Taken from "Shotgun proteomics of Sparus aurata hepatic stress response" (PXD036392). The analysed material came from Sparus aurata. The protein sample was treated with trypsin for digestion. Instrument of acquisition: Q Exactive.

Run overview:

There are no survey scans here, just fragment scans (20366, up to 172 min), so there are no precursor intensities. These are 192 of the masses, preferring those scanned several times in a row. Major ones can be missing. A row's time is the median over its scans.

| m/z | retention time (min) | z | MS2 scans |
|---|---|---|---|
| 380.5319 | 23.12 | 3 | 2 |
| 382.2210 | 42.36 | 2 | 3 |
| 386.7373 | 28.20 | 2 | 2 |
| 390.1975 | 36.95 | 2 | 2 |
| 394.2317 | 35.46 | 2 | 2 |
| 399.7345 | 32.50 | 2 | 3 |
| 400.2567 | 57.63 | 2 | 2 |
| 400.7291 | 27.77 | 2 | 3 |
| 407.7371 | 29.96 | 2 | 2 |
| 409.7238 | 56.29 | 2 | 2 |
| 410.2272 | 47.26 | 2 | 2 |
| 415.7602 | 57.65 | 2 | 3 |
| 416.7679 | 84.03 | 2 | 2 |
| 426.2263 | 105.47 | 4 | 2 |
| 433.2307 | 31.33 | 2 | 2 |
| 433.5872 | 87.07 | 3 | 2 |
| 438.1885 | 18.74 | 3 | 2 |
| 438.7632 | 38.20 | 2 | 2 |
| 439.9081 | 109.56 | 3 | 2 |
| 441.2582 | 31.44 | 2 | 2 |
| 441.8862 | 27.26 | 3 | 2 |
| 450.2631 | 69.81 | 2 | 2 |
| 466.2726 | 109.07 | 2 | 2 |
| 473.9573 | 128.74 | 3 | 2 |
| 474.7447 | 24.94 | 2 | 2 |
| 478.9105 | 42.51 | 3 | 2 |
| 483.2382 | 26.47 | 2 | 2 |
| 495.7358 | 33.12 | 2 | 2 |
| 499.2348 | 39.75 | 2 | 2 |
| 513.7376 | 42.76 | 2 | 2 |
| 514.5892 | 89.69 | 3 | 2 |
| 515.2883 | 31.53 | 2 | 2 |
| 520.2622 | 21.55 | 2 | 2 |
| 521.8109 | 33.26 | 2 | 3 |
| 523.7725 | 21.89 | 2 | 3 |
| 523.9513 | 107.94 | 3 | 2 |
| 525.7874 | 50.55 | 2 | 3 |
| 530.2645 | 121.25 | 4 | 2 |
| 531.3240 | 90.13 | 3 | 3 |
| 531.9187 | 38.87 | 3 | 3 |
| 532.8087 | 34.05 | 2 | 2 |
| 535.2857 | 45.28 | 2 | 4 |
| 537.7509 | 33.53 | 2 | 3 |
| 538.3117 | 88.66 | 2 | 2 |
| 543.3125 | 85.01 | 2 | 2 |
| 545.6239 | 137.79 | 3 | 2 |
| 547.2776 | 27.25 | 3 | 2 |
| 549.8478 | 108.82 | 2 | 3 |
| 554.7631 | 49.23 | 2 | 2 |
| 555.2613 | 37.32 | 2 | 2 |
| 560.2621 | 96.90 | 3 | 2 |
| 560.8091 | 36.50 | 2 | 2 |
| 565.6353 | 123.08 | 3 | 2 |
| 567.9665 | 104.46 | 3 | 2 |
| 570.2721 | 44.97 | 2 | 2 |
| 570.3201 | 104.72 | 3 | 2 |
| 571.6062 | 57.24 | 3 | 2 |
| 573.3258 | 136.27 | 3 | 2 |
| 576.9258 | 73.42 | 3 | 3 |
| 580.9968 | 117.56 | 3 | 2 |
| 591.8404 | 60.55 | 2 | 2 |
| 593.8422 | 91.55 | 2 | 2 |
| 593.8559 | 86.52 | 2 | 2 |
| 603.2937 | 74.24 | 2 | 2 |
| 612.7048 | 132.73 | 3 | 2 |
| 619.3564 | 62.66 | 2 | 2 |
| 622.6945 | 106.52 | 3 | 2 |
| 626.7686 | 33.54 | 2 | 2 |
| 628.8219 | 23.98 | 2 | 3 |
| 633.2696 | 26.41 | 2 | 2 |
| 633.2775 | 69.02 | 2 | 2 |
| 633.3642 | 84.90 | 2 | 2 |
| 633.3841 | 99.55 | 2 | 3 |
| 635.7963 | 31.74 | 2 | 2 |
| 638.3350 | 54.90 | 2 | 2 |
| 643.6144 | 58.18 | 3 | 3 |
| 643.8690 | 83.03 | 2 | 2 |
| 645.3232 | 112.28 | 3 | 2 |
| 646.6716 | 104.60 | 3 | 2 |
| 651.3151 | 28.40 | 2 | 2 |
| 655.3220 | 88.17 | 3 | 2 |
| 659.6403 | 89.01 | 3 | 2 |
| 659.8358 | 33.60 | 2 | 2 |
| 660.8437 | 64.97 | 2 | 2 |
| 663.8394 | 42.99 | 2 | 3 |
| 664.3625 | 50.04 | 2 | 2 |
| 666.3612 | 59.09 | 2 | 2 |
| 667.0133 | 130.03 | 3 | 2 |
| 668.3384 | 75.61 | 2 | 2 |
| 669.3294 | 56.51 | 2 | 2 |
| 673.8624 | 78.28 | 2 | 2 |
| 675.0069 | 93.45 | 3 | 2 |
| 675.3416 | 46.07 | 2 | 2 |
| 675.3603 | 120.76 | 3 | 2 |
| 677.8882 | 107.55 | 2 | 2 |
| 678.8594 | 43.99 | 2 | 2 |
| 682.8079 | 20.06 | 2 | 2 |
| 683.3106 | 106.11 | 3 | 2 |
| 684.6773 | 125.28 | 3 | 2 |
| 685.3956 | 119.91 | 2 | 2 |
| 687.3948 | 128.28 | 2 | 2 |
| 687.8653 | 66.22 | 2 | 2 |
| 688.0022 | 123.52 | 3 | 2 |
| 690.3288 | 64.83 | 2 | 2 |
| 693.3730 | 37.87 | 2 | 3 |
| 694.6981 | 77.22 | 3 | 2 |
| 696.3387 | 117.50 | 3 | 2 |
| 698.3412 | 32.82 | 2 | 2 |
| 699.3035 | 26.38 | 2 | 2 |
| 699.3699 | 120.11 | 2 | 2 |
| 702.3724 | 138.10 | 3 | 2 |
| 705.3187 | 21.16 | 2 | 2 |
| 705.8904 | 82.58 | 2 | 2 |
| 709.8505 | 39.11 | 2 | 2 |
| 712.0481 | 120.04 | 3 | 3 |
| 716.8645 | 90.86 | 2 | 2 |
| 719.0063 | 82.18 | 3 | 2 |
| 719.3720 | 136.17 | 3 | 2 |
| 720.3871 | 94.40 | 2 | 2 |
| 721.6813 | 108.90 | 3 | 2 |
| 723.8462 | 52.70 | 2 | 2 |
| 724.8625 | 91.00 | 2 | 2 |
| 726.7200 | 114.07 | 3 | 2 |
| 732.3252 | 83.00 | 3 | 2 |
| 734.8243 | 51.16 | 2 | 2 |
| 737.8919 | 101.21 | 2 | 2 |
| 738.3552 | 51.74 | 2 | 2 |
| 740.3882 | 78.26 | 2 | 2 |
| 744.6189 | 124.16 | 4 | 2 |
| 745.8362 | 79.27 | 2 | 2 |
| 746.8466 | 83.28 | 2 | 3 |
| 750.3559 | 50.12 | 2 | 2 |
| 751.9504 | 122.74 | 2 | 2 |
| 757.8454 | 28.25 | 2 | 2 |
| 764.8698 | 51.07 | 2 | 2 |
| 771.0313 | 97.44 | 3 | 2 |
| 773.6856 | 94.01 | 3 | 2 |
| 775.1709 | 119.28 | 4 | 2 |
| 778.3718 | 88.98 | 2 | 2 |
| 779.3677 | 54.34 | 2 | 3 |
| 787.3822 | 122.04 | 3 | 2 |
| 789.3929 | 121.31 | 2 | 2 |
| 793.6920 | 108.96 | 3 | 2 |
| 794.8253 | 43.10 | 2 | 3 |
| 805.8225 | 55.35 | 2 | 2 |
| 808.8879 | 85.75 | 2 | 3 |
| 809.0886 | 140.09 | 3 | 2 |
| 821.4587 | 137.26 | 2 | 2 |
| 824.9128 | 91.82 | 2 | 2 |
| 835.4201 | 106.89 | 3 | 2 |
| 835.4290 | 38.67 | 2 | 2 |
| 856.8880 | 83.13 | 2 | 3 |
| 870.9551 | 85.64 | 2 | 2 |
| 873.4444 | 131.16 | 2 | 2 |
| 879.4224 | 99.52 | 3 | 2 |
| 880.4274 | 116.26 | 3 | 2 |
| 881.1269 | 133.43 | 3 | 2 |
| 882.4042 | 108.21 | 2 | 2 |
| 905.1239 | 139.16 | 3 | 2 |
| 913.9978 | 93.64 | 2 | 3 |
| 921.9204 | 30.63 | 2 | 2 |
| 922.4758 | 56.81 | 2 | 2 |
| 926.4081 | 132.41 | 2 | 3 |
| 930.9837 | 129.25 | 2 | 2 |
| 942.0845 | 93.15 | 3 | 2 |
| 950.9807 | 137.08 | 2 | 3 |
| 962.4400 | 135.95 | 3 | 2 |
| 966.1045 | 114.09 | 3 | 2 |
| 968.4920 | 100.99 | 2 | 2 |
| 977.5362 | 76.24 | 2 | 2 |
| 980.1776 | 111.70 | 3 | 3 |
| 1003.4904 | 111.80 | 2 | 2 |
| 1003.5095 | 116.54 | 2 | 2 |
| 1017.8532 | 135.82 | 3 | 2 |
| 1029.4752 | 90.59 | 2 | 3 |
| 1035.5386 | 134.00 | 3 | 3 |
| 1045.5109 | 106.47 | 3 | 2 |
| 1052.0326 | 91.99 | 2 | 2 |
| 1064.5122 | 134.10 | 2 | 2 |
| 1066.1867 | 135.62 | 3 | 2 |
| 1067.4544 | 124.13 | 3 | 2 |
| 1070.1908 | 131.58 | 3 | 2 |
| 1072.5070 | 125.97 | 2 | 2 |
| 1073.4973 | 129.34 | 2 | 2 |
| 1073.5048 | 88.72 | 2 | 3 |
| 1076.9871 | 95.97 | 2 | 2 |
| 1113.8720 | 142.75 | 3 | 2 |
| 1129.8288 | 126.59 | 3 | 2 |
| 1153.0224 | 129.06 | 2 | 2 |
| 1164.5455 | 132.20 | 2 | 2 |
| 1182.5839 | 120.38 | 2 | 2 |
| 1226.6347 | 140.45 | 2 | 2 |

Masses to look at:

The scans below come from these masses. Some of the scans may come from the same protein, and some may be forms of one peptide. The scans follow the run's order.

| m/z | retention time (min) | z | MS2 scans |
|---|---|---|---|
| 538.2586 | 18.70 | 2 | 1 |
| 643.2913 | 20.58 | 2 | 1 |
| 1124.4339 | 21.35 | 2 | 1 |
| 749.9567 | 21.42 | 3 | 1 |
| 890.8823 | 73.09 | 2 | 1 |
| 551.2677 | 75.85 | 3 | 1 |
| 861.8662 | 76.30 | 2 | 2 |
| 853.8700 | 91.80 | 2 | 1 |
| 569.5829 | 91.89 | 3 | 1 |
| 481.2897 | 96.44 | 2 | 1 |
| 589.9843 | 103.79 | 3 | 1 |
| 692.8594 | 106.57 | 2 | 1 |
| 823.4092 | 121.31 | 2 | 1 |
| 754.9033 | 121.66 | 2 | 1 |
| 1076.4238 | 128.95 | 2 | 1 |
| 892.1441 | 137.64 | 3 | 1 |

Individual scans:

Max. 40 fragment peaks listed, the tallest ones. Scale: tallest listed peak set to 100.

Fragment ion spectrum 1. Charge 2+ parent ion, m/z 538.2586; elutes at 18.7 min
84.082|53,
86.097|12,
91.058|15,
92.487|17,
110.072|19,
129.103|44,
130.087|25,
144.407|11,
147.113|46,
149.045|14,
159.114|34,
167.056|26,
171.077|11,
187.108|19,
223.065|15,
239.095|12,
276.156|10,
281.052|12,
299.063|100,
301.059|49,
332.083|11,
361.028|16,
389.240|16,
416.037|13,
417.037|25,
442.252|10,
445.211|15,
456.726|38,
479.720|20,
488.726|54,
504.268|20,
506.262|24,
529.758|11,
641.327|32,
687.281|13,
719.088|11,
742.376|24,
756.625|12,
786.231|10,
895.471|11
Candidates:
- VSM[+15.9949]THDLEK (99%)
Source protein: Lysine--tRNA ligase (KARS1, A0A671XL88)
Peaks accounted for:
ion	m/z
y8++	488.73
Imm-K-NH3	84.08
y1	147.11
y1-H2O	129.10
y8-CH4SO++	456.73
a2	159.11
y5	641.33
y1-NH3	130.09
y6	742.38
prec-CH4SO++	506.26
y8-H2O++	479.72
y4	504.27
Imm-H	110.07
b2	187.11
y3	389.24
y7++	445.21
b6	687.28
Imm-L/I	86.10
y2	276.16

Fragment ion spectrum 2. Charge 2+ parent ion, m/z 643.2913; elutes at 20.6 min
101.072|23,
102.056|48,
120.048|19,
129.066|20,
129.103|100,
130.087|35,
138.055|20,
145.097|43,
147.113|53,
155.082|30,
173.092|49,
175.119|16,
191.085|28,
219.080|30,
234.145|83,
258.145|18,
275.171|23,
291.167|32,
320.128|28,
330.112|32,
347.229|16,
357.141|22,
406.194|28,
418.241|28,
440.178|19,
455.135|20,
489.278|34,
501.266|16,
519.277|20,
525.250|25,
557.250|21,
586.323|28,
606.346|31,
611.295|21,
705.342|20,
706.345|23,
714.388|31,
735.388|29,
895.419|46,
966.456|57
Candidates:
- TAM[+15.9949]AC[+57.0215]ESTAISK (99%)
Source protein: Complement C3-like (LOC115582874, A0A671YQN5)
Peaks accounted for:
ion	m/z
y1-H2O	129.10
y2	234.15
y9	966.46
y1	147.11
b2	173.09
Imm-E	102.06
y8	895.42
a2	145.10
y1-NH3	130.09
y6	606.35
internal-AM[+15.9949]	219.08
b2-H2O	155.08
y7	735.39
internal-AM[+15.9949]-CO	191.09
b3	320.13
y10-CH4SO++	525.25
prec-CH4SO++	611.30
y10++	557.25
y3	347.23
Probable co-eluting peptide: EAM[+15.9949]DDGEIDGSK [z=2] - y3 291.17, y4 406.19, y5 519.28, y7 705.34

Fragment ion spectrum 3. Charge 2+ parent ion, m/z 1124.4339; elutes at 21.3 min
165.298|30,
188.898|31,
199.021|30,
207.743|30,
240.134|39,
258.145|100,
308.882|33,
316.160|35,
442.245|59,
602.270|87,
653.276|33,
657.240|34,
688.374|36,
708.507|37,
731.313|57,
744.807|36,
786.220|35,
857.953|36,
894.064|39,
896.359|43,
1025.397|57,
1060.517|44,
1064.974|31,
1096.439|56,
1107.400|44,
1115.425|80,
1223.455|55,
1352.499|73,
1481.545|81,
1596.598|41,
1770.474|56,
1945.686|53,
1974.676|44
Candidates:
- LC[+57.0215]RGDEC[+57.0215]TC[+57.0215]AEENC[+57.0215]SMQK (90%)
Source protein: Complement C3-like (LOC115582874, A0A671YQN5)
Peaks accounted for:
ion	m/z
y2-NH3	258.15
b5	602.27
b12	1481.55
prec-H2O++	1115.43
b11	1352.50
b6	731.31
y8	1025.40
y9	1096.44
b10	1223.46
y7	896.36
y5	653.28

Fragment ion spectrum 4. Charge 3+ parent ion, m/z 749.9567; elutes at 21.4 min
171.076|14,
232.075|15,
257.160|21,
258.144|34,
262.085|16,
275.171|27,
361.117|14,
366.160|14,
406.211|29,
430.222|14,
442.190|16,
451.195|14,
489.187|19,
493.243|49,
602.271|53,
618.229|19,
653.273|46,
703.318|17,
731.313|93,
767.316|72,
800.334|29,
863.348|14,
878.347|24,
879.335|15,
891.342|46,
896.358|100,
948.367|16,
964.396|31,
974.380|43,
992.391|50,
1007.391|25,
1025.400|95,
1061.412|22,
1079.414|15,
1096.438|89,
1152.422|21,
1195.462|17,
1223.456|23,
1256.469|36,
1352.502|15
Same neutral mass as scan 3, at another charge and at about the same time. The peaks in common include that scan's b5, b6, b10, b11, y5, y7, y8 and y9.
Candidates:
- LC[+57.0215]RGDEC[+57.0215]TC[+57.0215]AEENC[+57.0215]SMQK (99%)
Source protein: Complement C3-like (LOC115582874, A0A671YQN5)
Peaks accounted for:
ion	m/z
y7	896.36
y8	1025.40
b6	731.31
y9	1096.44
y6	767.32
b5	602.27
b8	992.39
y4	493.24
b7	891.34
y5	653.27
b8-H2O	974.38
y10	1256.47
y2-NH3	258.14
a8	964.40
y3	406.21
y2	275.17
y8-H2O	1007.39
y7-H2O	878.35
b10	1223.46
b9	1152.42
y2-H2O	257.16
internal-C[+57.0215]RGD	489.19
a6	703.32
a10	1195.46
internal-C[+57.0215]T	262.09
y7-NH3	879.34
y9-NH3	1079.41
internal-C[+57.0215]A	232.08
b11	1352.50
internal-C[+57.0215]AE	361.12
b3	430.22
a7	863.35
b6++	366.16

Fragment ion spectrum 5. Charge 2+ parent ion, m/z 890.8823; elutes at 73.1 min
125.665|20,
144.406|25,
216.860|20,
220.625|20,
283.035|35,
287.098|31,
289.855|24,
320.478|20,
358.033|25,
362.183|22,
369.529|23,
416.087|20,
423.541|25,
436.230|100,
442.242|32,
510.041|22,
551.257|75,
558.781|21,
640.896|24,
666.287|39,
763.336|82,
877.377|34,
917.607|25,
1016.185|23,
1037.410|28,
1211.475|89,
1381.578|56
Candidates:
- GDNLGLSSC[+57.0215]NPN[+0.9840]DGFGR (99%)
Source protein: Fibrinogen gamma chain (FGG, A0A671YIN0)
Peaks accounted for:
ion	m/z
y4	436.23
y11	1211.48
y7	763.34
y5	551.26
y13	1381.58
y6	666.29
y8	877.38
b3	287.10
y9	1037.41
y3-NH3	362.18

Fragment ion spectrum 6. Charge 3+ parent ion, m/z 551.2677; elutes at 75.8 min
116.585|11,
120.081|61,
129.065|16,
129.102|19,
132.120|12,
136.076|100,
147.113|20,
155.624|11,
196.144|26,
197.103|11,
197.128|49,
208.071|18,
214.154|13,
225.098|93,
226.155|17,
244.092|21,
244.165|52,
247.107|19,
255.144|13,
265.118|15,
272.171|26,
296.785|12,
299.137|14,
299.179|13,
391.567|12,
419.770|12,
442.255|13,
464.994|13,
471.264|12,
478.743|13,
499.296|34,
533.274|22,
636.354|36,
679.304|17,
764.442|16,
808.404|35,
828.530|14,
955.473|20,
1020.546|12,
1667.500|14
Candidates:
- QIEYYFGDHNLPR (90%)
Source protein: Small RNA binding exonuclease protection factor La (SSB, A0A671YSQ5)
Peaks accounted for:
ion	m/z
Imm-Y	136.08
Imm-F	120.08
y5	636.35
y7	808.40
y4	499.30
y2	272.17
y8	955.47
b5-H2O	679.30
y2-NH3	255.14
a2	214.15

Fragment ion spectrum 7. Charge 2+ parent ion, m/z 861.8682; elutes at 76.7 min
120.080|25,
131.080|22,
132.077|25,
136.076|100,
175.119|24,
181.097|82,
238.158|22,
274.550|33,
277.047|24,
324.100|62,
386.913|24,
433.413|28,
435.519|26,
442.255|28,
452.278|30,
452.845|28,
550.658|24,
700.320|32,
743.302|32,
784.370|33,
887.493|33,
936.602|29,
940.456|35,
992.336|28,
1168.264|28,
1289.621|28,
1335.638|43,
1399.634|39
Candidates:
- YC[+57.0215]PTTC[+57.0215]GVADYM[+15.9949]LR (90%)
Source protein: Fibrinogen gamma chain (FGG, A0A671YIN0)
Peaks accounted for:
ion	m/z
Imm-Y	136.08
b2	324.10
y12-CH4SO	1335.64
y12	1399.63
y8	940.46
y6	784.37
y12++	700.32
y1	175.12

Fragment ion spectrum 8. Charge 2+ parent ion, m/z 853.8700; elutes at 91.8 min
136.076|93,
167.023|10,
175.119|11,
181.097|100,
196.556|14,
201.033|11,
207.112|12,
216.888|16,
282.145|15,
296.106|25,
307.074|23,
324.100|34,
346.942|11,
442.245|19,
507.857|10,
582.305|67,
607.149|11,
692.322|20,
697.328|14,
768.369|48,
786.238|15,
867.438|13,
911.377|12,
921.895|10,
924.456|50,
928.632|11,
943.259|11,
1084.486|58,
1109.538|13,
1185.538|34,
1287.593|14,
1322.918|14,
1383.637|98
Against scan 7, the neutral mass is about 16.00 Da lighter. Recurring here: that scan's b2 and y1. Shifted by that mass, divided by the ion's charge: that scan's y6 to 768.37, y8 to 924.46, y12 to 1383.64, y12++ to 692.32.
Candidates:
- YC[+57.0215]PTTC[+57.0215]GVADYMLR (99%)
Source protein: Fibrinogen gamma chain (FGG, A0A671YIN0)
Peaks accounted for:
ion	m/z
y12	1383.64
Imm-Y	136.08
y4	582.31
y9	1084.49
y8	924.46
y6	768.37
b2	324.10
y10	1185.54
a2	296.11
y12++	692.32
y5	697.33
y7	867.44
y1	175.12

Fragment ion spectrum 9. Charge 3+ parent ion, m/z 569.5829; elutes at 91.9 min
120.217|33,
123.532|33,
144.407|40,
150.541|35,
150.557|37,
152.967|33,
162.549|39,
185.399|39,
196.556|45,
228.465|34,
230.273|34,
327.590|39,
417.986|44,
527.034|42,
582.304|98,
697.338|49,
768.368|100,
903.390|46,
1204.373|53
The same neutral mass as scan 8, at another charge and at about the same time. Shared peaks include that scan's y4, y5 and y6.
Candidates:
- YC[+57.0215]PTTC[+57.0215]GVADYMLR (60%)
- something unlisted (40%)
Source protein: Fibrinogen gamma chain (FGG, A0A671YIN0), if the peptide is right
Peaks accounted for:
ion	m/z
y6	768.37
y4	582.30
y5	697.34

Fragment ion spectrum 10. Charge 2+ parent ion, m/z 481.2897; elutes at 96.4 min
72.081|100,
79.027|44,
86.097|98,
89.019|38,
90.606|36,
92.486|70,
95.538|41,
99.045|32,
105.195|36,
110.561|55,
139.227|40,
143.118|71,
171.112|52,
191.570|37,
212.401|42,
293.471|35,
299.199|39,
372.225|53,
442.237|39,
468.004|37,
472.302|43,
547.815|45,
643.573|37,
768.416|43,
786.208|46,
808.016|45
Candidates: no confident match

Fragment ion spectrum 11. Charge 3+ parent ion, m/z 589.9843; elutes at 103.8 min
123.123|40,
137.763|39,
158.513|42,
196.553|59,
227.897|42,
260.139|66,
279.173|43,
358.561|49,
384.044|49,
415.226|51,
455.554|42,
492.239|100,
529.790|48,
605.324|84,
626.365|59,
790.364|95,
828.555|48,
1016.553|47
Candidates:
- LNREILYNFISTER (90%)
Source protein: Complement C3-like (LOC115582874, A0A671YQN5)
Peaks accounted for:
ion	m/z
y4	492.24
y5	605.32
b5	626.37
b8	1016.55

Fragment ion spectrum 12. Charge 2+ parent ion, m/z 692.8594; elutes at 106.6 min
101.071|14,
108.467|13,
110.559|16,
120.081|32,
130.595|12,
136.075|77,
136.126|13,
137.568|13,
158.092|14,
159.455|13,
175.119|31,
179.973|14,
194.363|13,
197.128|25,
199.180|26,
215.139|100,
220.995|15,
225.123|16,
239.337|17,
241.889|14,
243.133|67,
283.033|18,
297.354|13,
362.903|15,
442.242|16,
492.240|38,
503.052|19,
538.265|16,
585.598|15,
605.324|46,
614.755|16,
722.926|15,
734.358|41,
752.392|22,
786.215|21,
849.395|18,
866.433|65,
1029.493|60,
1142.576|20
Relative to scan 11, the neutral mass is about 383.23 Da lighter. Recurring here: that scan's y4 and y5. Moved by the same mass: scan 11's b5 to 243.13 (b2 here).
Candidates:
- EILYNFISTER (99%)
Source protein: Complement C3-like (LOC115582874, A0A671YQN5)
Peaks accounted for:
ion	m/z
a2	215.14
Imm-Y	136.08
b2	243.13
y7	866.43
y8	1029.49
y5	605.32
y4	492.24
Imm-F	120.08
y1	175.12
y6	752.39
y9	1142.58
internal-LYNF	538.27
b2-H2O	225.12
y1-NH3	158.09

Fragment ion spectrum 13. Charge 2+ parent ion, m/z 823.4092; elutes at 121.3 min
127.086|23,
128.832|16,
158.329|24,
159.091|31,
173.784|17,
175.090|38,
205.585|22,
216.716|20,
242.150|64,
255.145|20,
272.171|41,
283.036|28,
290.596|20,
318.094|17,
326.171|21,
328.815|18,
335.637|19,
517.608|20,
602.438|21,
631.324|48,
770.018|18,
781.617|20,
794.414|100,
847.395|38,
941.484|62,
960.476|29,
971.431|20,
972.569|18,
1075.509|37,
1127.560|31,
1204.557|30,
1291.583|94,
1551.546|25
Candidates:
- LQLDESTRQLDDGR (30%)
- something unlisted (70%)
Source protein: Kinesin-like protein KIFC3 (KIFC3, A0A671UKT5), if the peptide is right
Peaks accounted for:
ion	m/z
y11	1291.58
b2	242.15
y8	960.48

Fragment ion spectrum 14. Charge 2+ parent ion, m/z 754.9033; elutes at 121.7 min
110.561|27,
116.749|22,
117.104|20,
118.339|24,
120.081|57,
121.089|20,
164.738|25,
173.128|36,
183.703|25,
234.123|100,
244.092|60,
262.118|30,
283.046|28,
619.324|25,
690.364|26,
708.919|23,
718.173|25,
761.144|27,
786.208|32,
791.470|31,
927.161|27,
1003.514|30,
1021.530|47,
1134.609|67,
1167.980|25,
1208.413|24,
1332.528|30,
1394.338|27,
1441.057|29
Candidates:
- SSSILDDVLRFEK (90%)
Source protein: Fibrinogen gamma chain (FGG, A0A671YIN0)
Peaks accounted for:
ion	m/z
y9	1134.61
b3-H2O	244.09
Imm-F	120.08
y8	1021.53
y6	791.47
y8-H2O	1003.51

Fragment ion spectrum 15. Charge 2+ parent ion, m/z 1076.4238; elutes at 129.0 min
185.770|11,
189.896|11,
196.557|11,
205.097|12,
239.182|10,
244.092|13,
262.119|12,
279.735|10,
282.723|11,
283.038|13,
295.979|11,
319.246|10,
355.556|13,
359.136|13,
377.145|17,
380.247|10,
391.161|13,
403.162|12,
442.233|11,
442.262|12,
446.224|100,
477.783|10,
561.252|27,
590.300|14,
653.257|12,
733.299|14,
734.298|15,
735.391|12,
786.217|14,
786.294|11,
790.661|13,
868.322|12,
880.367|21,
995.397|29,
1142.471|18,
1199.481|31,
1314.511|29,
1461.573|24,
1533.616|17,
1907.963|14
Candidates:
- FGGDAGDAFDGFDFGDDPSDK (99%)
Source protein: Fibrinogen gamma chain (FGG, A0A671YIN0)
Peaks accounted for:
ion	m/z
y4	446.22
y11	1199.48
y9	995.40
y12	1314.51
y5	561.25
y13	1461.57
y8	880.37
y10	1142.47
b4	377.15
y7	733.30
internal-GDAF	391.16
b4-H2O	359.14
internal-GDA	244.09
b3	262.12
b2	205.10

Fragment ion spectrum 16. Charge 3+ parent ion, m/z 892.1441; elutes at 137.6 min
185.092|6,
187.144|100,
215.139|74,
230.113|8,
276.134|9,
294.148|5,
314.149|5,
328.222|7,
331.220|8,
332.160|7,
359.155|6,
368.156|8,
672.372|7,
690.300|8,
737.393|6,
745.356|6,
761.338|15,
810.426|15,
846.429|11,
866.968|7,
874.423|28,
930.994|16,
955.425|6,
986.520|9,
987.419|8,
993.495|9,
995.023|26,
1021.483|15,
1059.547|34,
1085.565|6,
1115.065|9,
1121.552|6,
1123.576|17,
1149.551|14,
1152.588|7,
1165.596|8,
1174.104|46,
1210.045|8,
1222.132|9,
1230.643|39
Candidates:
- TIITQEQQIFELQNLITSNERR (99%)
Source protein: Fibrinogen gamma chain (FGG, A0A671YIN0)
Peaks accounted for:
ion	m/z
a2	187.14
b2	215.14
y19++	1174.10
y10	1230.64
y17++	1059.55
y16++	995.02
y18++	1123.58
y15++	930.99
y13++	810.43
y16-NH3++	986.52
y20-NH3++	1222.13
y18-NH3++	1115.07
internal-TQ	230.11
y19-NH3++	1165.60
y2	331.22
b3	328.22
y11++	672.37
y14++	866.97
internal-TQE	359.16
y9-NH3	1085.57
y6-NH3	745.36

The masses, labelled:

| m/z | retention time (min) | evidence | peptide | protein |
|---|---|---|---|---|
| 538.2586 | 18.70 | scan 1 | VSM[+15.9949]THDLEK | KARS1 |
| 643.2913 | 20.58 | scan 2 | TAM[+15.9949]AC[+57.0215]ESTAISK | Complement C3-like (A0A671YQN5) |
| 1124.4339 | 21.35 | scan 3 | LC[+57.0215]RGDEC[+57.0215]TC[+57.0215]AEENC[+57.0215]SMQK | Complement C3-like (A0A671YQN5) |
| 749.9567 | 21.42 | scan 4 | LC[+57.0215]RGDEC[+57.0215]TC[+57.0215]AEENC[+57.0215]SMQK | Complement C3-like (A0A671YQN5) |
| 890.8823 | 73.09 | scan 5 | GDNLGLSSC[+57.0215]NPN[+0.9840]DGFGR | FGG |
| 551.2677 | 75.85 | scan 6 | QIEYYFGDHNLPR | SSB |
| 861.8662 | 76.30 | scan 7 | YC[+57.0215]PTTC[+57.0215]GVADYM[+15.9949]LR | FGG |
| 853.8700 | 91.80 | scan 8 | YC[+57.0215]PTTC[+57.0215]GVADYMLR | FGG |
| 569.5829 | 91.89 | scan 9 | YC[+57.0215]PTTC[+57.0215]GVADYMLR (uncertain) | FGG, if the peptide is right |
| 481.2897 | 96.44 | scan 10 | no label | - |
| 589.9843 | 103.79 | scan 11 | LNREILYNFISTER | Complement C3-like (A0A671YQN5) |
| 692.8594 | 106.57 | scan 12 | EILYNFISTER | Complement C3-like (A0A671YQN5) |
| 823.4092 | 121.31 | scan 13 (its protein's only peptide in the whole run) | LQLDESTRQLDDGR (only a guess) | KIFC3, if the peptide is right (rests on one peptide) |
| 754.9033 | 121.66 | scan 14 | SSSILDDVLRFEK | FGG |
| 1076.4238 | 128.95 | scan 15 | FGGDAGDAFDGFDFGDDPSDK | FGG |
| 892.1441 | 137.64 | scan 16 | TIITQEQQIFELQNLITSNERR | FGG |

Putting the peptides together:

- Scans 2, 3, 4, 11 and 12: 4 peptides of Complement C3-like (LOC115582874, A0A671YQN5). These scans cover residues 1199-1212, 1496-1513 and 1523-1534 of its 1660 residues.
- Scans 5, 7, 8, 14, 15 and 16: 5 peptides of Fibrinogen gamma chain (FGG, A0A671YIN0). These scans cover residues 25-55, 108-142 and 304-324 of its 433 residues. Scan 9 may belong here too.